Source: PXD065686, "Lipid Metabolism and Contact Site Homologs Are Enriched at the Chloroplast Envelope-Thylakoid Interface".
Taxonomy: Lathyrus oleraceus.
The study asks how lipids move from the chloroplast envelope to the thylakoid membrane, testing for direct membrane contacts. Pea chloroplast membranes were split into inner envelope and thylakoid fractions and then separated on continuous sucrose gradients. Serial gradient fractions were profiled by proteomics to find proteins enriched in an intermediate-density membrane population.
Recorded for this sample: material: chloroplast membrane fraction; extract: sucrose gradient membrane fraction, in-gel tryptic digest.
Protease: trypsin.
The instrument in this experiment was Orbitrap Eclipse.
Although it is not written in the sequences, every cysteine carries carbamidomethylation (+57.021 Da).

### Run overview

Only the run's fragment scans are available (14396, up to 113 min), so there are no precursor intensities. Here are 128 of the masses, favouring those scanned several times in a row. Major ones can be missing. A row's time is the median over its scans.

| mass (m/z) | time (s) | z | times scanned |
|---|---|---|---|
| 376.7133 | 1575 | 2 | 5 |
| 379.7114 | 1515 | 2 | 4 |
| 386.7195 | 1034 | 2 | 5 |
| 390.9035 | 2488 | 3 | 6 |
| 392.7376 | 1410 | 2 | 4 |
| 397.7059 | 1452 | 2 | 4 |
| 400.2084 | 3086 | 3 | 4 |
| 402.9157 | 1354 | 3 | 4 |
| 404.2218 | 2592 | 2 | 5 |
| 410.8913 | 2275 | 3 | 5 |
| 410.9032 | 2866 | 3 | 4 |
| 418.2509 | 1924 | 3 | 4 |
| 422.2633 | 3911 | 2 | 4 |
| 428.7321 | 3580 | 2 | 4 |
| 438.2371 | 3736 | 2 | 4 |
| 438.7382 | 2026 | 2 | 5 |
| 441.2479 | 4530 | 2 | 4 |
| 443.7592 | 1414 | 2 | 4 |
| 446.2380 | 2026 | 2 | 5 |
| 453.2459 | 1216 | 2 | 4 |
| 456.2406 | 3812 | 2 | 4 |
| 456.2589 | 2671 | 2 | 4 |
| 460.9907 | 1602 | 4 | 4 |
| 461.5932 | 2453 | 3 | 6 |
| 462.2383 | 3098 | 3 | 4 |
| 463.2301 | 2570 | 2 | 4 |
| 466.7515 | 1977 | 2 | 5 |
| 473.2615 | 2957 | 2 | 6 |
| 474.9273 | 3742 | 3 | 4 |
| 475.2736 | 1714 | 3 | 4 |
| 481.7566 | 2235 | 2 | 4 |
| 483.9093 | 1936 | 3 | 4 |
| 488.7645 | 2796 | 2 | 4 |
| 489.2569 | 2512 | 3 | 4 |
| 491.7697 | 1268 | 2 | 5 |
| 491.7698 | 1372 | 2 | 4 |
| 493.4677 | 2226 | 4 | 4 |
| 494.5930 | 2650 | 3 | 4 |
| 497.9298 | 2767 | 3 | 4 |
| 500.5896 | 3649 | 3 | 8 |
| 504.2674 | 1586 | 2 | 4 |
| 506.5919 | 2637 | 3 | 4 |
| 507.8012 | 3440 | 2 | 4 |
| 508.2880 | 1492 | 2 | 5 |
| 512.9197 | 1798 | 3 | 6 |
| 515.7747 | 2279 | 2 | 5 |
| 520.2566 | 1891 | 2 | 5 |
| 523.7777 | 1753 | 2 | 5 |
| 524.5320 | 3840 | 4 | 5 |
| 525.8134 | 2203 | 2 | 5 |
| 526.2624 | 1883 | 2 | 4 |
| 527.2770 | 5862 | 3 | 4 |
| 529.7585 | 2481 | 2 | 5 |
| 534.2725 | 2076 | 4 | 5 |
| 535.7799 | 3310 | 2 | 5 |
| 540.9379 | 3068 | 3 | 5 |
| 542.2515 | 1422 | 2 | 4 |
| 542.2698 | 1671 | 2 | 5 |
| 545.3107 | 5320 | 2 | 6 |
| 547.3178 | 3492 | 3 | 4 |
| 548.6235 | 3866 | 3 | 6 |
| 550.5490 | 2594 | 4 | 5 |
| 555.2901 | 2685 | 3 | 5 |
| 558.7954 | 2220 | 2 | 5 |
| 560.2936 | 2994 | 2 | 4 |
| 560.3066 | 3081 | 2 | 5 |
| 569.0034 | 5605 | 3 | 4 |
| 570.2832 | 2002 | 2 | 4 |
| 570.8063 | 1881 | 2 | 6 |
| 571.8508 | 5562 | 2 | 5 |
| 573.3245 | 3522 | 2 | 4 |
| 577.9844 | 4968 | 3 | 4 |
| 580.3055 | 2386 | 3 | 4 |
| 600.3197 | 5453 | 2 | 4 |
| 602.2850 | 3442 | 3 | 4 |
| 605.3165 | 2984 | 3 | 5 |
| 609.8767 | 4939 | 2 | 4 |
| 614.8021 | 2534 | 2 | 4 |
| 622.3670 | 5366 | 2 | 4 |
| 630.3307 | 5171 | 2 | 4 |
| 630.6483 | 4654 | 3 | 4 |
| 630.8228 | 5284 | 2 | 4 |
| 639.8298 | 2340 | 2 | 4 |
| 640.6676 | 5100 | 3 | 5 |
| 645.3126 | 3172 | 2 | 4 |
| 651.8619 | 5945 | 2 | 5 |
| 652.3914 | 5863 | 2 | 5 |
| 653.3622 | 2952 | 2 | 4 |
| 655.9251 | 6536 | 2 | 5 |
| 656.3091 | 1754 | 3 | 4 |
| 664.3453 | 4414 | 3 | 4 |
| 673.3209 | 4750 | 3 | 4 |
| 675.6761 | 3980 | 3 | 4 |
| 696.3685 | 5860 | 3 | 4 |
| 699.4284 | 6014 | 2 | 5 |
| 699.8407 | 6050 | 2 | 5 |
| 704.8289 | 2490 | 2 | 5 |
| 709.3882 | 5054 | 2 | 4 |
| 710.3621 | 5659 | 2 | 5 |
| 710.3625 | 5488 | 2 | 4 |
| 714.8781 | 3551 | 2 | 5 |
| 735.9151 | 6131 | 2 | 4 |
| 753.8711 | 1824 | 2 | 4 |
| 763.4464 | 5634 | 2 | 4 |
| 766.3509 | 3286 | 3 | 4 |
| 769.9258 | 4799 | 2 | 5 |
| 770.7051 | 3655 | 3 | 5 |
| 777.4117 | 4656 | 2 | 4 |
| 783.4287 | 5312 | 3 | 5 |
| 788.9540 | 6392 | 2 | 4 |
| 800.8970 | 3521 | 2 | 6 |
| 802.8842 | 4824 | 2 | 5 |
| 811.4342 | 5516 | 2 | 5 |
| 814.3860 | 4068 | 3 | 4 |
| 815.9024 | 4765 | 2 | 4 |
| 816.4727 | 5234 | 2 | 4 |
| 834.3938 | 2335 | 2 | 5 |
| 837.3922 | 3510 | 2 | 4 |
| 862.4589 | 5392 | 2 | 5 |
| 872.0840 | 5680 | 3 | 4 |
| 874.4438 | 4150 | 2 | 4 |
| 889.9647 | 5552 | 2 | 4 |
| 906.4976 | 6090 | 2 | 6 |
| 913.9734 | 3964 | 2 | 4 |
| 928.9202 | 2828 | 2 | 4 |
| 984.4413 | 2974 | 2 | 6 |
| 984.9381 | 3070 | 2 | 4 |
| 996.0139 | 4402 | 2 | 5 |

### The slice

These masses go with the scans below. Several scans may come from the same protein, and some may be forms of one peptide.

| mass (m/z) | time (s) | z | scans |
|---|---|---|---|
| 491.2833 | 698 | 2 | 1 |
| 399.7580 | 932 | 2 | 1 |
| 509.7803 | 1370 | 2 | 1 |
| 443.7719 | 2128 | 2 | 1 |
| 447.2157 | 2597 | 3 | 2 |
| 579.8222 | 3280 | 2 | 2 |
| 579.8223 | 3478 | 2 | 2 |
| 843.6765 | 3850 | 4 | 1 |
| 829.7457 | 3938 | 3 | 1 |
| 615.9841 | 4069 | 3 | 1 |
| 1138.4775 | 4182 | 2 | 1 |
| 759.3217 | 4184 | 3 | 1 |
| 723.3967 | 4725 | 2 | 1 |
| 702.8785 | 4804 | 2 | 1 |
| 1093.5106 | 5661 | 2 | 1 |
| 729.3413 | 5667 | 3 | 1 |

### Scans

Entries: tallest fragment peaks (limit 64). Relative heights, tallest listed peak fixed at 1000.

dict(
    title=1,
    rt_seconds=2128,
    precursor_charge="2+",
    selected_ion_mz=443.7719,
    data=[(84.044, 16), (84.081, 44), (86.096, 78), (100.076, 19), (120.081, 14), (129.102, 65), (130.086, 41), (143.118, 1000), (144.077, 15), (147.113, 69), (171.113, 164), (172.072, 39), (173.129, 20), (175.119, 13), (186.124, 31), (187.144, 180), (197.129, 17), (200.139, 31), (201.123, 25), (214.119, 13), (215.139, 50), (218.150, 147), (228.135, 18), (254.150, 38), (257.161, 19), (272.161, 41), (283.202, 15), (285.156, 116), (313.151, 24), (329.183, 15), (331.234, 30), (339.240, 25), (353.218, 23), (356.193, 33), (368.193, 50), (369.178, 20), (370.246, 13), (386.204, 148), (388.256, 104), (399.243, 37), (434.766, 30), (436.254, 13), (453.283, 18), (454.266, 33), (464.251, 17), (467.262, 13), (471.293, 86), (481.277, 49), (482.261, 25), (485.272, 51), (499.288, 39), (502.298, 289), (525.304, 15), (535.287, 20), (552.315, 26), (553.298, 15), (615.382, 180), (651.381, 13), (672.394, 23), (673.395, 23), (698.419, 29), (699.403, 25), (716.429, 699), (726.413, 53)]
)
Candidate peptides:
* AVTLNGIAK (prob. 0.99)
Source protein: Chloroplast stem-loop binding protein of 41 kDa a (KIW84_061687, A0A9D4W580)
Fragment ions: [(143.118, "a2"), (716.429, "y7"), (502.298, "y5"), (187.144, "int. TL-28"), (615.382, "y6"), (171.113, "b2"), (386.204, "int. TLNG"), (218.150, "y2"), (285.156, "int. LNG"), (388.256, "y4"), (471.293, "a5"), (86.096, "imm(L/I)"), (147.113, "y1"), (129.102, "y1-18"), (485.272, "y5-17"), (215.139, "int. TL"), (481.277, "b5-18"), (84.081, "imm(K-17)"), (130.086, "y1-17"), (272.161, "b3"), (172.072, "int. NG"), (499.288, "b5"), (254.150, "b3-18"), (356.193, "int. NGIA"), (200.139, "y2-18"), (331.234, "y3"), (434.766, "prec-18^2"), (698.419, "y7-18"), (699.403, "y7-17"), (482.261, "b5-17"), (201.123, "y2-17"), (228.135, "int. LN"), (197.129, "int. TL-18"), (329.183, "int. TLN"), (144.077, "int. NG-28"), (370.246, "y4-18"), (651.381, "b7-18")]

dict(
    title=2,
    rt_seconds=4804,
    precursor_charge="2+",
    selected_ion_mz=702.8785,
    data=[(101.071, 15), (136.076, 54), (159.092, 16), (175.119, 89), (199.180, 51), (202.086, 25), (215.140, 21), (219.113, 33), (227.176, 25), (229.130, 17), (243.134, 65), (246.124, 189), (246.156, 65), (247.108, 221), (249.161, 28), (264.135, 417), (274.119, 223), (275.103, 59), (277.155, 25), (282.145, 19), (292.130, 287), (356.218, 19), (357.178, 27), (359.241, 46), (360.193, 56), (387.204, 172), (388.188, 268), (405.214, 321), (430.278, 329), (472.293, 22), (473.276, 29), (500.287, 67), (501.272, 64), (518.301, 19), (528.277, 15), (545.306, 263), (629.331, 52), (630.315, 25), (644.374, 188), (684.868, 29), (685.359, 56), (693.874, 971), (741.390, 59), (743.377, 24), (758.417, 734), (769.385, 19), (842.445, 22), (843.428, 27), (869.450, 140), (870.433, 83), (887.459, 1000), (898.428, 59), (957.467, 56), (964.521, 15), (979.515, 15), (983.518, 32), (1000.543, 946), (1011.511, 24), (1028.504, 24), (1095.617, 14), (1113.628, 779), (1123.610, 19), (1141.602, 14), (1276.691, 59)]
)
Candidate peptides:
* QYLLENVDALAR (prob. 0.99)
Source protein: Thioredoxin-like protein HCF164, chloroplastic (KIW84_024809, A0A9D4YHQ4)
Fragment ions: [(887.459, "y8"), (693.874, "prec-18^2"), (1000.543, "y9"), (1113.628, "y10"), (758.417, "y7"), (264.135, "a2"), (430.278, "y4"), (405.214, "b3"), (292.130, "b2"), (388.188, "b3-17"), (545.306, "y5"), (274.119, "b2-18"), (644.374, "y6"), (387.204, "b3-18"), (869.450, "y8-18"), (175.119, "y1"), (870.433, "y8-17"), (500.287, "b4-18"), (246.156, "y2"), (243.134, "int. LE"), (501.272, "b4-17"), (741.390, "y7-17"), (1276.691, "y11"), (275.103, "b2-17"), (957.467, "b8-18"), (136.076, "imm(Y)"), (629.331, "b5-18"), (199.180, "int. LL-28"), (359.241, "y3"), (983.518, "y9-17"), (249.161, "int. YL-28"), (357.178, "int. LEN"), (843.428, "b7-17"), (277.155, "int. YL"), (630.315, "b5-17"), (227.176, "int. LL"), (743.377, "b6-18"), (1028.504, "b9-18"), (842.445, "b7-18"), (215.140, "int. LE-28"), (356.218, "int. LLE"), (518.301, "b4"), (229.130, "y2-17"), (101.071, "a1"), (528.277, "y5-17"), (1095.617, "y10-18")]

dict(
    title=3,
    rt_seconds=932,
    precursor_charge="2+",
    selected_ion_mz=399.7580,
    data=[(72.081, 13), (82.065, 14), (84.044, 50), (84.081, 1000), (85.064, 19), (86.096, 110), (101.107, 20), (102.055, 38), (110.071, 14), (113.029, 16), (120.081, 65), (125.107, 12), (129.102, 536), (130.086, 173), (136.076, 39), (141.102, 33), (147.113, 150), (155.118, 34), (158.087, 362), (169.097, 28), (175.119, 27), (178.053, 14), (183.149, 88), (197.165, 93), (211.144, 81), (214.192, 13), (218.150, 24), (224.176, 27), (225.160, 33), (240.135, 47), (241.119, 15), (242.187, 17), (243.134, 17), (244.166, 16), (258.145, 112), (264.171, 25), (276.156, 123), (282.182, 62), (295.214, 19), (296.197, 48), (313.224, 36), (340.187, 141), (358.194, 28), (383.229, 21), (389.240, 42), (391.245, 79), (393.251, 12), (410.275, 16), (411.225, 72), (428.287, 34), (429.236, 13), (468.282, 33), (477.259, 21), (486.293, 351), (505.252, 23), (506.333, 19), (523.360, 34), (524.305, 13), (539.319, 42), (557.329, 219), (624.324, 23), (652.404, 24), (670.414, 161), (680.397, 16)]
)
Candidate peptides:
* KLAPLEK (prob. 0.99)
Source protein: Protein TIC 214 (ycf1, A0A0F6NG81)
Fragment ions: [(84.081, "imm(K-17)"), (129.102, "y1-18"), (486.293, "y4"), (557.329, "y5"), (130.086, "y1-17"), (670.414, "y6"), (147.113, "y1"), (340.187, "int. PLE"), (276.156, "y2"), (258.145, "y2-18"), (86.096, "imm(L/I)"), (391.245, "prec-17^2"), (411.225, "int. APLE"), (282.182, "int. LAP"), (84.044, "imm(E-18)"), (296.197, "b3-17"), (389.240, "y3"), (539.319, "y5-18"), (102.055, "imm(E)"), (313.224, "b3"), (523.360, "b5"), (468.282, "y4-18"), (225.160, "b2-17"), (224.176, "b2-18"), (652.404, "b6"), (101.107, "a1"), (295.214, "b3-18"), (506.333, "b5-17"), (242.187, "b2"), (410.275, "b4"), (214.192, "a2"), (393.251, "b4-17")]

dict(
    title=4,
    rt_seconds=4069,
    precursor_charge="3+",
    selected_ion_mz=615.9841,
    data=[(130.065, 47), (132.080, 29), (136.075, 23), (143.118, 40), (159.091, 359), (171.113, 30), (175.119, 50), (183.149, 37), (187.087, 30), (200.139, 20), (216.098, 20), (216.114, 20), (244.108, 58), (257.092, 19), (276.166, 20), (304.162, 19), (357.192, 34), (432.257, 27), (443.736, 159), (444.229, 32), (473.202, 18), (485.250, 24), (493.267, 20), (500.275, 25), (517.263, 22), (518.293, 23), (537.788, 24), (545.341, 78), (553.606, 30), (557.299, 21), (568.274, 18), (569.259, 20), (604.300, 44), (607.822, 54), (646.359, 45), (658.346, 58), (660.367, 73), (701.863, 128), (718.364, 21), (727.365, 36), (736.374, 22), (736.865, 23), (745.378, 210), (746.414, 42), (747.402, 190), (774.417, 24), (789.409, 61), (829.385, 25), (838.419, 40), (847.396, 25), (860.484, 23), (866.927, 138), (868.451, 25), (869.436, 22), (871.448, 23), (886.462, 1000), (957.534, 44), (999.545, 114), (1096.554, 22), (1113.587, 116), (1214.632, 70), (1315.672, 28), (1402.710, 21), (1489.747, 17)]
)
Candidate peptides:
* LGWSSTTNLPEDLKER (prob. 0.99)
Source protein: Chloroplast stem-loop binding protein of 41 kDa a (KIW84_061687, A0A9D4W580)
Fragment ions: [(886.462, "y7"), (159.091, "imm(W)"), (745.378, "y13^2"), (443.736, "y7^2"), (866.927, "y15^2"), (701.863, "y12^2"), (1113.587, "y9"), (999.545, "y8"), (545.341, "y4"), (660.367, "y5"), (1214.632, "y10"), (789.409, "y6"), (658.346, "y11^2"), (244.108, "int. GW"), (607.822, "y10^2"), (175.119, "y1"), (143.118, "a2"), (838.419, "y14^2"), (357.192, "b3"), (444.229, "b4"), (171.113, "b2"), (1315.672, "y11"), (432.257, "y3"), (829.385, "b8-18"), (868.451, "y7-18"), (500.275, "y8^2"), (847.396, "b8"), (736.865, "y13-17^2"), (869.436, "y7-17"), (736.374, "y13-18^2"), (1096.554, "y9-17"), (557.299, "y9^2"), (1402.710, "y12"), (216.114, "int. GW-28"), (216.098, "int. TN"), (304.162, "y2"), (1489.747, "y13")]

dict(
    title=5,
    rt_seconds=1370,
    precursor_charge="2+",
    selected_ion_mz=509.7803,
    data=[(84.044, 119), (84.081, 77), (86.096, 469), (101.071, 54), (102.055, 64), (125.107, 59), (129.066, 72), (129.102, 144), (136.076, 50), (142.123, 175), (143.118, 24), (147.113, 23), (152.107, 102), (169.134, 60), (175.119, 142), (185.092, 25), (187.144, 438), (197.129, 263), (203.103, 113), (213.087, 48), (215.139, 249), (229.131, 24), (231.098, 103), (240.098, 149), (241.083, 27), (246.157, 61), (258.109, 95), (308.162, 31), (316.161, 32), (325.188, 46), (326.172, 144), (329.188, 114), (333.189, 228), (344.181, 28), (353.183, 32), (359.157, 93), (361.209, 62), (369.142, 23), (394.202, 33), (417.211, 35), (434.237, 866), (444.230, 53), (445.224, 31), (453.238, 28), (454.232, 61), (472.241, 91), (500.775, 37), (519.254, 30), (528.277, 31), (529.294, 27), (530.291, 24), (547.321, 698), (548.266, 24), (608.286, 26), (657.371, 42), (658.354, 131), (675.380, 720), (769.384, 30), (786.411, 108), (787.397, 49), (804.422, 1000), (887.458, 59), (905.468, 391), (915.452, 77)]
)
Candidate peptides:
* LTEQITSAR (prob. 0.99)
Source protein: Mg-protoporphyrin IX chelatase (ChlI, G9FRT5)
Fragment ions: [(804.422, "y7"), (434.237, "y4"), (675.380, "y6"), (547.321, "y5"), (86.096, "imm(L/I)"), (187.144, "a2"), (905.468, "y8"), (197.129, "b2-18"), (215.139, "b2"), (333.189, "y3"), (240.098, "int. EQ-18"), (326.172, "b3-18"), (175.119, "y1"), (658.354, "y6-17"), (84.044, "imm(E-18)"), (329.188, "y6-18^2"), (203.103, "int. TE-28"), (786.411, "y7-18"), (231.098, "int. TE"), (258.109, "int. EQ"), (359.157, "int. TEQ"), (472.241, "b4"), (102.055, "imm(E)"), (454.232, "b4-18"), (246.157, "y2"), (887.458, "y8-18"), (101.071, "imm(Q)"), (444.230, "y8-18^2"), (787.397, "y7-17"), (213.087, "int. TE-18"), (657.371, "y6-18"), (500.775, "prec-18^2"), (417.211, "y4-17"), (394.202, "y7-17^2"), (316.161, "y3-17"), (453.238, "y8^2"), (344.181, "b3"), (530.291, "y5-17"), (229.131, "y2-17")]

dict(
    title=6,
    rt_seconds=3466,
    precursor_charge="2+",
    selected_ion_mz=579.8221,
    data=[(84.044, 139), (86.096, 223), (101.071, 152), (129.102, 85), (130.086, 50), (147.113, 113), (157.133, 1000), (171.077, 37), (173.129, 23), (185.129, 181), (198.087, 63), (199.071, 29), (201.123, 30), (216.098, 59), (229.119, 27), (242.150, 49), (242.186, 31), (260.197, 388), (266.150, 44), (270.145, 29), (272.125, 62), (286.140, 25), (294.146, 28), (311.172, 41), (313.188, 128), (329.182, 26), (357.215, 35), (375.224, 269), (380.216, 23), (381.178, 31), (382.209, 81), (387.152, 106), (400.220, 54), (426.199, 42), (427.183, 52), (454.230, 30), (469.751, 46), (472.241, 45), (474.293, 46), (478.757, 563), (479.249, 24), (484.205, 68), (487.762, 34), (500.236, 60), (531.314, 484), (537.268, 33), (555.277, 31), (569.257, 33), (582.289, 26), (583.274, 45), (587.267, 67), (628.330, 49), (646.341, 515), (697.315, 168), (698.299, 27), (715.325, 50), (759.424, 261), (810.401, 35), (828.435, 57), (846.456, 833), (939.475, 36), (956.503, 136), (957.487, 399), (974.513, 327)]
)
Candidate peptides:
* AIQSLDGVDLK (prob. 0.99)
Source protein: RNA-binding protein cp29b (KIW84_061957, A0A9D4W3X4)
Fragment ions: [(157.133, "a2"), (846.456, "y8"), (478.757, "y9-18^2"), (646.341, "y6"), (531.314, "y5"), (957.487, "y9-17"), (260.197, "y2"), (974.513, "y9"), (375.224, "y3"), (759.424, "y7"), (86.096, "imm(L/I)"), (185.129, "b2"), (101.071, "imm(Q)"), (84.044, "imm(Q-17)"), (956.503, "y9-18"), (313.188, "b3"), (147.113, "y1"), (387.152, "int. DGVD"), (129.102, "y1-18"), (382.209, "b4-18"), (198.087, "int. QS-18"), (272.125, "int. DGV"), (216.098, "int. QS"), (400.220, "b4"), (130.086, "y1-17"), (242.150, "int. IQ"), (628.330, "b6"), (474.293, "y4"), (311.172, "int. IQS-18"), (357.215, "y3-18"), (487.762, "y9^2"), (242.186, "y2-18"), (201.123, "int. SL"), (229.119, "int. LD"), (329.182, "int. IQS"), (286.140, "int. LDG"), (479.249, "y9-17^2"), (380.216, "y7^2"), (173.129, "int. SL-28")]

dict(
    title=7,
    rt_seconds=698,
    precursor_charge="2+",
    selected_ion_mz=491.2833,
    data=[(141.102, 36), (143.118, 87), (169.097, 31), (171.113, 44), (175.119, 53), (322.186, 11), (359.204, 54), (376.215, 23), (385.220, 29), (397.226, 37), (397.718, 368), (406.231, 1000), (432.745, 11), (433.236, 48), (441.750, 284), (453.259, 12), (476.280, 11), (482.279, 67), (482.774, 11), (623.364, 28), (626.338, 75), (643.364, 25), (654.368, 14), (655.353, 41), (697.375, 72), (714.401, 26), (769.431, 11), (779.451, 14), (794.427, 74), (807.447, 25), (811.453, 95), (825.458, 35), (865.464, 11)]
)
Candidate peptides:
* VAPAGARPSR (prob. 0.99)
Source protein: RNA-binding protein cp29b (KIW84_061957, A0A9D4W3X4)
Fragment ions: [(406.231, "y8^2"), (397.718, "y8-17^2"), (441.750, "y9^2"), (811.453, "y8"), (143.118, "a2"), (626.338, "y6-17"), (794.427, "y8-17"), (697.375, "y7-17"), (482.279, "prec-18^2"), (359.204, "y3"), (175.119, "y1"), (433.236, "y9-17^2"), (171.113, "b2"), (397.226, "y8-18^2"), (141.102, "int. AP-28"), (169.097, "int. AP"), (623.364, "b7"), (714.401, "y7"), (643.364, "y6"), (807.447, "b9"), (779.451, "a9"), (453.259, "int. PAGAR"), (865.464, "y9-17"), (482.774, "prec-17^2"), (322.186, "y6^2"), (432.745, "y9-18^2")]

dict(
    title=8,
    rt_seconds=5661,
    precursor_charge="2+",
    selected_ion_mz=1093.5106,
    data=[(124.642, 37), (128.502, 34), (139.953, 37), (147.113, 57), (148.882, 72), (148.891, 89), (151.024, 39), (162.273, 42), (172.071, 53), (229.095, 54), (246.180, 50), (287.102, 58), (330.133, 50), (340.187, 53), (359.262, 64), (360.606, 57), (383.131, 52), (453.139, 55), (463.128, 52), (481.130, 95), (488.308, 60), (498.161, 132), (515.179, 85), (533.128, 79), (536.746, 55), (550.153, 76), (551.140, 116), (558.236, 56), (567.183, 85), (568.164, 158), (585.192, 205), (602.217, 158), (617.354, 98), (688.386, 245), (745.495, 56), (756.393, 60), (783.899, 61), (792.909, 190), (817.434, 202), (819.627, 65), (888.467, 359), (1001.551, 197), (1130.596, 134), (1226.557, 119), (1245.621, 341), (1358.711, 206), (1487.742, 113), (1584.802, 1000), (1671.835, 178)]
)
Candidate peptides:
* NGDNNSPELDELAEAEELVK (prob. 0.99)
Source protein: GDT1 family protein (KIW84_061298, A0A9D4W3E5)
Fragment ions: [(1584.802, "y14"), (888.467, "y8"), (1245.621, "y11"), (688.386, "y6"), (1358.711, "y12"), (585.192, "b6-17"), (817.434, "y7"), (1001.551, "y9"), (792.909, "y14^2"), (1671.835, "y15"), (602.217, "b6"), (1130.596, "y10"), (498.161, "b5-17"), (1487.742, "y13"), (617.354, "y5"), (515.179, "b5"), (359.262, "y3"), (783.899, "y14-18^2"), (488.308, "y4"), (287.102, "b3"), (147.113, "y1"), (229.095, "int. NN"), (172.071, "b2"), (340.187, "int. PEL"), (383.131, "b4-18"), (330.133, "int. EAE"), (246.180, "y2")]

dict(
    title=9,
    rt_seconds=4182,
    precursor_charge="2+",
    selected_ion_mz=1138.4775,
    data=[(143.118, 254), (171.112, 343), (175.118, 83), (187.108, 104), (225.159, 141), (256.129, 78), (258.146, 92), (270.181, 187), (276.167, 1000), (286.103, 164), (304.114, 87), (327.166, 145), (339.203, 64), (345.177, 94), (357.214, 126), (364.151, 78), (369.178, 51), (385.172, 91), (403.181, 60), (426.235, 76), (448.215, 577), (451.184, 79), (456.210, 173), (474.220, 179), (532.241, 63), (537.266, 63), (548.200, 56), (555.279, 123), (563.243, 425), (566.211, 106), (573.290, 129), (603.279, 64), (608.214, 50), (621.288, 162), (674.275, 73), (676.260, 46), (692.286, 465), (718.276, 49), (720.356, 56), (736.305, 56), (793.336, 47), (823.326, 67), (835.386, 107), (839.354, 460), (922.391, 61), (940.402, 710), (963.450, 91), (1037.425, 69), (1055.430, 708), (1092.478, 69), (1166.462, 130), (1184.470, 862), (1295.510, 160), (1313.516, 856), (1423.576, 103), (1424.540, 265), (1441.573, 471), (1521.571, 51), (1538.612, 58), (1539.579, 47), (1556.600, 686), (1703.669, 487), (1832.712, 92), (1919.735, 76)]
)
Candidate peptides:
* VAVSSEFDQEEDTFEDGDTR (prob. 0.99)
Source protein: RNA-binding protein cp29b (KIW84_061957, A0A9D4W3X4)
Fragment ions: [(276.167, "y2"), (1184.470, "y10"), (1313.516, "y11"), (940.402, "y8"), (1055.430, "y9"), (1556.600, "y13"), (448.215, "y4"), (1703.669, "y14"), (1441.573, "y12"), (692.286, "y6"), (839.354, "y7"), (563.243, "y5"), (171.112, "b2"), (1424.540, "y12-17"), (143.118, "a2"), (270.181, "b3"), (286.103, "int. SSE-18"), (1295.510, "y11-18"), (1166.462, "y10-18"), (573.290, "b6"), (357.214, "b4"), (555.279, "b6-18"), (835.386, "b8"), (187.108, "int. VS"), (345.177, "int. AVSS"), (258.146, "int. AVS"), (1832.712, "y15"), (963.450, "b9"), (304.114, "int. SSE"), (175.118, "y1"), (451.184, "int. SSEF"), (364.151, "int. SEF"), (426.235, "b5-18"), (1919.735, "y16"), (674.275, "y6-18"), (1092.478, "b10"), (1037.425, "y9-18"), (339.203, "b4-18"), (922.391, "y8-18"), (403.181, "int. VSSE"), (720.356, "b7"), (1539.579, "y13-17")]

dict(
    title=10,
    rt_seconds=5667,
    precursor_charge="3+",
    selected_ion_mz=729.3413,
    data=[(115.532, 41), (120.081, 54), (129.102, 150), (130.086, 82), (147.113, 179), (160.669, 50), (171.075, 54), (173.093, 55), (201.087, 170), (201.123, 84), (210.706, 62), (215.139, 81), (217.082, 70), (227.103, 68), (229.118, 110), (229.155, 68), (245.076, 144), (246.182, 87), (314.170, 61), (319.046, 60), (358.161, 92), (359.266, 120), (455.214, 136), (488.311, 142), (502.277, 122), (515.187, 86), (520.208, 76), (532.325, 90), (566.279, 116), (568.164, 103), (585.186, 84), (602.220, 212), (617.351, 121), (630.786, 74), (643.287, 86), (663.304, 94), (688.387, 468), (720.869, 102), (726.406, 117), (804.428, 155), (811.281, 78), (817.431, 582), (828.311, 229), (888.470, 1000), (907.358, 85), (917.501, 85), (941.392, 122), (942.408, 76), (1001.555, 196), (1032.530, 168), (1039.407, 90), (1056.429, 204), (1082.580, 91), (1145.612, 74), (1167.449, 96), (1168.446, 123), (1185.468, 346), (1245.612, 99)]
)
Same neutral mass as scan 8, in a different charge state and at about the same time. Recurring here: scan 8's y3, y4, y5, y6, y7, y8, y9 and y11.
Candidate peptides:
* NGDNNSPELDELAEAEELVK (prob. 0.99)
Source protein: GDT1 family protein (KIW84_061298, A0A9D4W3E5)
Fragment ions: [(888.470, "y8"), (817.431, "y7"), (688.387, "y6"), (1185.468, "b11"), (828.311, "b8"), (602.220, "b6"), (1056.429, "b10"), (1001.555, "y9"), (147.113, "y1"), (201.087, "int. AE"), (129.102, "y1-18"), (245.076, "int. DE"), (488.311, "y4"), (455.214, "int. PELD"), (1168.446, "b11-17"), (941.392, "b9"), (617.351, "y5"), (359.266, "y3"), (229.118, "int. LD"), (1245.612, "y11"), (1167.449, "b11-18"), (358.161, "int. ELD"), (1039.407, "b10-17"), (246.182, "y2"), (515.187, "b5"), (585.186, "b6-17"), (201.123, "int. LD-28"), (130.086, "y1-17"), (811.281, "b8-17"), (217.082, "int. DE-28"), (227.103, "int. PE"), (229.155, "y2-17"), (314.170, "int. ELA"), (173.093, "int. AE-28")]

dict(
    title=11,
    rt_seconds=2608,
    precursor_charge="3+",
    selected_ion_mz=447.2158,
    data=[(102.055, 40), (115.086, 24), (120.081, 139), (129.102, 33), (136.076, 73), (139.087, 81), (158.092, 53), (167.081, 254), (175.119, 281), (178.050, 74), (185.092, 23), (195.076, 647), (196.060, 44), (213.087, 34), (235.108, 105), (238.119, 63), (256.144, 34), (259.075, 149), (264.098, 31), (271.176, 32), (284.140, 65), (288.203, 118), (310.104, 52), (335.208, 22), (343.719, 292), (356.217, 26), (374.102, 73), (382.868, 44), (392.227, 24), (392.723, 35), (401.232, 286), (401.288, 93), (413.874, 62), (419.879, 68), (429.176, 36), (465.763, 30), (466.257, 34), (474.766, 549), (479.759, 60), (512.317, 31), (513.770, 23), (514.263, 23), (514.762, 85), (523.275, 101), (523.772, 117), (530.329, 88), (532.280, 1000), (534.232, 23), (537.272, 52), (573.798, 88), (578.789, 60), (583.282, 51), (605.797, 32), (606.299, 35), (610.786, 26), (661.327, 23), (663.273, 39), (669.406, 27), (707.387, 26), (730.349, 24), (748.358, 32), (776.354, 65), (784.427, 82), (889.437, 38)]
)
Candidate peptides:
* EM(ox)DFDREIIR (prob. 0.99)
Source protein: Protein TIC 214 (ycf1, A0A0F6NG81)
Fragment ions: [(532.280, "y8^2"), (474.766, "y7^2"), (343.719, "y5^2"), (401.232, "y6^2"), (175.119, "y1"), (259.075, "b2-18"), (120.081, "imm(F)"), (288.203, "y2"), (523.772, "y8-18^2+i"), (523.275, "y8-18^2"), (401.288, "y3"), (573.798, "y9-64^2"), (530.329, "y4"), (784.427, "y6-17"), (374.102, "b3-18"), (158.092, "y1-17"), (102.055, "a1"), (606.299, "y9^2+i"), (392.723, "y6-17^2"), (466.257, "y7-17^2"), (213.087, "b2-64"), (271.176, "y2-17"), (605.797, "y9^2"), (512.317, "y4-18"), (465.763, "y7-18^2"), (669.406, "y5-17"), (356.217, "int. EII"), (392.227, "y6-18^2"), (514.263, "int. DREI"), (534.232, "int. DFDR"), (335.208, "y5-17^2")]

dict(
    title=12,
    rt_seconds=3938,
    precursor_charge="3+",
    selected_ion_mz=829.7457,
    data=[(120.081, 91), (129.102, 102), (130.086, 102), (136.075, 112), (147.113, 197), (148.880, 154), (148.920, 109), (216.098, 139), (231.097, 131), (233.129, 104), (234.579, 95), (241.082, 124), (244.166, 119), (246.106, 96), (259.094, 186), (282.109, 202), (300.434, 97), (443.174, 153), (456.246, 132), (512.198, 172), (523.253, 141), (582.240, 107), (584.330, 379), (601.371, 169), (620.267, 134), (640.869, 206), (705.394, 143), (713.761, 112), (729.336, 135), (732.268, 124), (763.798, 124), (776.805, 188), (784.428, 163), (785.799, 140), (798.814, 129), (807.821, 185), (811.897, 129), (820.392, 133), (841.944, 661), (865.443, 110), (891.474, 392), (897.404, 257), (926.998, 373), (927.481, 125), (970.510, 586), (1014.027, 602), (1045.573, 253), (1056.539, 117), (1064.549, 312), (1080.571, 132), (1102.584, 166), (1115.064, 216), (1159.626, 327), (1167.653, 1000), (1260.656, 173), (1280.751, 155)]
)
Candidate peptides:
* EETTSSAVDSAELPQLPNKDISR (prob. 0.99)
Source protein: Thioredoxin-like protein HCF164, chloroplastic (KIW84_024809, A0A9D4YHQ4)
Fragment ions: [(1167.653, "y10"), (841.944, "y15^2"), (1014.027, "y19^2"), (970.510, "y18^2"), (891.474, "y16^2"), (584.330, "y10^2"), (926.998, "y17^2"), (1064.549, "y20^2"), (1115.064, "y21^2"), (640.869, "y11^2"), (259.094, "b2"), (784.428, "y14^2"), (1280.751, "y11"), (443.174, "b4-18"), (705.394, "y12^2"), (231.097, "a2"), (241.082, "b2-18")]

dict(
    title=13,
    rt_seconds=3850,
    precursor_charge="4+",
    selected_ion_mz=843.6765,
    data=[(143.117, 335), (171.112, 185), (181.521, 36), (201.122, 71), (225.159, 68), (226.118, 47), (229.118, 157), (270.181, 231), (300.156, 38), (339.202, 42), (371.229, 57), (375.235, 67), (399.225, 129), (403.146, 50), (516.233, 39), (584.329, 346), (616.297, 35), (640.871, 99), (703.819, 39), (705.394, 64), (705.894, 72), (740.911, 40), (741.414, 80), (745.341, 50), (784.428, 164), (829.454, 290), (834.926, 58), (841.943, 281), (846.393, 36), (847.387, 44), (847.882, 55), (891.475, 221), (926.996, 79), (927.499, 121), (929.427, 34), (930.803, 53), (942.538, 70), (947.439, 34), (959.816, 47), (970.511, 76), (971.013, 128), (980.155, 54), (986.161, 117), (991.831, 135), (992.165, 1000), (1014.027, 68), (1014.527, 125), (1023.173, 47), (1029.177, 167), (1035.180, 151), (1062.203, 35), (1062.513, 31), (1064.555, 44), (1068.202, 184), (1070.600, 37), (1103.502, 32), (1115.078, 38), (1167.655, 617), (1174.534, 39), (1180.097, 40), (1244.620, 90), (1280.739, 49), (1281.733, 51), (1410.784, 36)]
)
Against scan 12, the neutral mass is about 884.46 Da heavier. The peaks in common include that scan's y14^2, y15^2, y16^2, y17^2, y18^2, y19^2, y20^2 and y21^2.
Candidate peptides:
* AVVEPSSSKEETTSSAVDSAELPQLPNKDISR (prob. 0.99)
Source protein: Thioredoxin-like protein HCF164, chloroplastic (KIW84_024809, A0A9D4YHQ4)
Fragment ions: [(1167.655, "y10"), (584.329, "y10^2"), (143.117, "a2"), (829.454, "y7"), (841.943, "y15^2"), (270.181, "b3"), (891.475, "y16^2"), (171.112, "b2"), (784.428, "y14^2"), (229.118, "int. VE"), (991.831, "y28^3"), (399.225, "b4"), (971.013, "y18^2+i"), (1014.527, "y19^2+i"), (927.499, "y17^2+i"), (640.871, "y11^2"), (926.996, "y17^2"), (970.511, "y18^2"), (705.894, "y12^2+i"), (201.122, "int. IS"), (942.538, "y8"), (1014.027, "y19^2"), (375.235, "y3"), (705.394, "y12^2"), (371.229, "a4"), (1281.733, "y11+i"), (403.146, "int. DSAE"), (1280.739, "y11"), (226.118, "int. PQ"), (1064.555, "y20^2"), (339.202, "int. LPQ"), (740.911, "y13^2"), (1115.078, "y21^2"), (1070.600, "y9"), (616.297, "int. PSSSKE")]

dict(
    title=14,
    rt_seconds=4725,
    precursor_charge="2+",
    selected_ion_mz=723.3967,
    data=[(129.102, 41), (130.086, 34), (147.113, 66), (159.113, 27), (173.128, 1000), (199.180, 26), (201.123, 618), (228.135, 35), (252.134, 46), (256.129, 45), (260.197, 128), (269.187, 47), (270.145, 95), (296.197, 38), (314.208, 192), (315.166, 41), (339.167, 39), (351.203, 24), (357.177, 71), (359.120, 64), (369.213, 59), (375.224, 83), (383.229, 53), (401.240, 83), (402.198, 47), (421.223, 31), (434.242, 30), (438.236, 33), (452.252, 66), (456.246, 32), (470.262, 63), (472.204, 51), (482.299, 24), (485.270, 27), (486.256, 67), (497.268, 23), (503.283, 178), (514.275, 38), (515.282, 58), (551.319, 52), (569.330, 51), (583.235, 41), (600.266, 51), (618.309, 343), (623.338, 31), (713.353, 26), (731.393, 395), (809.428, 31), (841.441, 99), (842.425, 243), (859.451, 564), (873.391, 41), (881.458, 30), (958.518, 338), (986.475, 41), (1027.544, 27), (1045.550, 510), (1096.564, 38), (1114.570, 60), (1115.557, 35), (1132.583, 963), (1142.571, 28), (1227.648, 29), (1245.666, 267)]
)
Candidate peptides:
* SLLSSVQIDQDLK (prob. 0.99)
Source protein: Mg-protoporphyrin IX chelatase (ChlI, G9FRT5)
Fragment ions: [(173.128, "a2"), (1132.583, "y10"), (201.123, "b2"), (859.451, "y7"), (1045.550, "y9"), (731.393, "y6"), (618.309, "y5"), (958.518, "y8"), (1245.666, "y11"), (842.425, "y7-17"), (314.208, "b3"), (503.283, "y4"), (260.197, "y2"), (841.441, "y7-18"), (401.240, "b4"), (375.224, "y3"), (357.177, "int. QID"), (486.256, "y4-17"), (147.113, "y1"), (359.120, "int. DQD"), (470.262, "b5-18"), (1114.570, "y10-18"), (383.229, "b4-18"), (472.204, "int. IDQD"), (569.330, "b6-18"), (402.198, "int. SSVQ"), (129.102, "y1-18"), (315.166, "int. SVQ"), (514.275, "y9-18^2"), (296.197, "b3-18"), (1115.557, "y10-17"), (228.135, "int. VQ"), (130.086, "y1-17"), (456.246, "int. VQID"), (623.338, "y11^2"), (421.223, "y7-18^2"), (1227.648, "y11-18"), (1027.544, "y9-18"), (485.270, "y4-18")]

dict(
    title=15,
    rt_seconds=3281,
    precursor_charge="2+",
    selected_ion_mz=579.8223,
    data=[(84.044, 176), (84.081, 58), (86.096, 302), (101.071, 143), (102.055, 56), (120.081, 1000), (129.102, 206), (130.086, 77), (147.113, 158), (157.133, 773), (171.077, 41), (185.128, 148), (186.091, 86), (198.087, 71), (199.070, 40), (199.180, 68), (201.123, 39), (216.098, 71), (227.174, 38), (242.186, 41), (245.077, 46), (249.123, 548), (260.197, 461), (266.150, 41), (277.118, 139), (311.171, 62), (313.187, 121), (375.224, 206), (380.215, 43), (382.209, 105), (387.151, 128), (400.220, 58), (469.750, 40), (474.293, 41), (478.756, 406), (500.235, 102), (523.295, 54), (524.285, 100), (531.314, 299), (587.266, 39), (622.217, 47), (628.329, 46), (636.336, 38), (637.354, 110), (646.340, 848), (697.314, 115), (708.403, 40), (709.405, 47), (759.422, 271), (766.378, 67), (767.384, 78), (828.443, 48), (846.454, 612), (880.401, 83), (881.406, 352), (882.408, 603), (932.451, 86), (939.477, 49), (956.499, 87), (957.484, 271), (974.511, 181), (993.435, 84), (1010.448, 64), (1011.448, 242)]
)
The same precursor as scan 6, but 3 min earlier. Shared peaks include scan 6's y3, y4, y5, y6, y7, y7^2, y8 and y9.
Candidate peptides:
* AIQSLDGVDLK (prob. 0.99)
Source protein: RNA-binding protein cp29b (KIW84_061957, A0A9D4W3X4)
Fragment ions: [(646.340, "y6"), (157.133, "a2"), (846.454, "y8"), (260.197, "y2"), (478.756, "y9-18^2"), (86.096, "imm(L/I)"), (531.314, "y5"), (957.484, "y9-17"), (759.422, "y7"), (375.224, "y3"), (129.102, "y1-18"), (974.511, "y9"), (84.044, "imm(Q-17)"), (147.113, "y1"), (185.128, "b2"), (101.071, "imm(Q)"), (387.151, "int. DGVD"), (313.187, "b3"), (382.209, "b4-18"), (956.499, "y9-18"), (130.086, "y1-17"), (198.087, "int. QS-18"), (216.098, "int. QS"), (400.220, "b4"), (84.081, "imm(K-17)"), (828.443, "y8-18"), (628.329, "b6"), (380.215, "y7^2"), (474.293, "y4"), (242.186, "y2-18"), (201.123, "int. SL")]

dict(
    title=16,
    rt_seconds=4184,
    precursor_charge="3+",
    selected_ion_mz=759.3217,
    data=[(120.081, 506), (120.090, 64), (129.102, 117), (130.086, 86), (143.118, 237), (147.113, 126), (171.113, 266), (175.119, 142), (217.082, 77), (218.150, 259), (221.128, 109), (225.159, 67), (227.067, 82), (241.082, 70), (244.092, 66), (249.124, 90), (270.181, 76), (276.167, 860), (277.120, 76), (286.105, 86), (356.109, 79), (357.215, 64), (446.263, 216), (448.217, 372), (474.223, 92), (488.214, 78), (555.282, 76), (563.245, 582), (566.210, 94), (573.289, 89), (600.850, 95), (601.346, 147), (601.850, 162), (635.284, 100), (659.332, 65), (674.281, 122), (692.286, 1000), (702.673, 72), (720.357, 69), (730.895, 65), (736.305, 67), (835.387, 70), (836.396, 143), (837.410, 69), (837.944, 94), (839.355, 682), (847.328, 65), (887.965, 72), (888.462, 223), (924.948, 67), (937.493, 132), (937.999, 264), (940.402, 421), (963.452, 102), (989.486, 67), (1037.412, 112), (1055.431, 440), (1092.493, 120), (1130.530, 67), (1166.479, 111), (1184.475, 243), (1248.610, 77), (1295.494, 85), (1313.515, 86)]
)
The same neutral mass as scan 9, in a different charge state and at about the same time. Shared peaks include that scan's y4, y5, y6, y7, y8, y9, y10 and y11.
Candidate peptides:
* VAVSSEFDQEEDTFEDGDTR (prob. 0.99)
Source protein: RNA-binding protein cp29b (KIW84_061957, A0A9D4W3X4)
Fragment ions: [(692.286, "y6"), (276.167, "y2"), (839.355, "y7"), (563.245, "y5"), (120.081, "imm(F)"), (1055.431, "y9"), (940.402, "y8"), (448.217, "y4"), (171.113, "b2"), (1184.475, "y10"), (143.118, "a2"), (175.119, "y1"), (674.281, "y6-18"), (1092.493, "b10"), (1037.412, "y9-18"), (221.128, "int. TF-28"), (963.452, "b9"), (249.124, "int. TF"), (573.289, "b6"), (1313.515, "y11"), (1295.494, "y11-18"), (217.082, "int. SE"), (555.282, "b6-18"), (277.120, "int. EF"), (270.181, "b3"), (835.387, "b8"), (720.357, "b7"), (244.092, "int. DQ"), (357.215, "b4")]

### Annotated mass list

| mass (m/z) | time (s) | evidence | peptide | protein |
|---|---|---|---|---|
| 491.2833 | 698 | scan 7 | VAPAGARPSR | RNA-binding protein cp29b (A0A9D4W3X4) |
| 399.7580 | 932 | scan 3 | KLAPLEK | ycf1 |
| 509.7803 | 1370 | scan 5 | LTEQITSAR | ChlI |
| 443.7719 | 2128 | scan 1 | AVTLNGIAK | Chloroplast stem-loop binding protein of 41 kDa a (A0A9D4W580) |
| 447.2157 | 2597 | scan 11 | EM(ox)DFDREIIR | ycf1 |
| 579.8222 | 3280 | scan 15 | AIQSLDGVDLK | RNA-binding protein cp29b (A0A9D4W3X4) |
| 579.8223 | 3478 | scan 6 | AIQSLDGVDLK | RNA-binding protein cp29b (A0A9D4W3X4) |
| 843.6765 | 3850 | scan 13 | AVVEPSSSKEETTSSAVDSAELPQLPNKDISR | Thioredoxin-like protein HCF164, chloroplastic (A0A9D4YHQ4) |
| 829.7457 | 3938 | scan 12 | EETTSSAVDSAELPQLPNKDISR | Thioredoxin-like protein HCF164, chloroplastic (A0A9D4YHQ4) |
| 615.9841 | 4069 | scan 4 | LGWSSTTNLPEDLKER | Chloroplast stem-loop binding protein of 41 kDa a (A0A9D4W580) |
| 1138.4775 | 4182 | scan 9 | VAVSSEFDQEEDTFEDGDTR | RNA-binding protein cp29b (A0A9D4W3X4) |
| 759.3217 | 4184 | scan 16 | VAVSSEFDQEEDTFEDGDTR | RNA-binding protein cp29b (A0A9D4W3X4) |
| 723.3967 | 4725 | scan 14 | SLLSSVQIDQDLK | ChlI |
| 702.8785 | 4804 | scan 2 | QYLLENVDALAR | Thioredoxin-like protein HCF164, chloroplastic (A0A9D4YHQ4) |
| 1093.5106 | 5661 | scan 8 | NGDNNSPELDELAEAEELVK | GDT1 family protein (A0A9D4W3E5) |
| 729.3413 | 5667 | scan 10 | NGDNNSPELDELAEAEELVK | GDT1 family protein (A0A9D4W3E5) |

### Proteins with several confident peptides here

- Scans 1 and 4: 2 peptides of Chloroplast stem-loop binding protein of 41 kDa a (KIW84_061687, A0A9D4W580). These scans cover residues 300-308 and 354-369 of its 401 residues.
- Scans 2, 12 and 13: 3 peptides of Thioredoxin-like protein HCF164, chloroplastic (KIW84_024809, A0A9D4YHQ4). These scans cover residues 64-95 and 217-228 of its 260 residues.
- Scans 3 and 11: 2 peptides of Protein TIC 214 (ycf1, A0A0F6NG81). These scans cover residues 315-321 and 682-691 of its 1720 residues.
- Scans 5 and 14: 2 peptides of Mg-protoporphyrin IX chelatase (ChlI, G9FRT5). These scans cover residues 324-345 of its 422 residues.
- Scans 6, 7, 9, 15 and 16: 3 peptides of RNA-binding protein cp29b (KIW84_061957, A0A9D4W3X4). These scans cover residues 58-77, 258-268 and 274-283 of its 339 residues.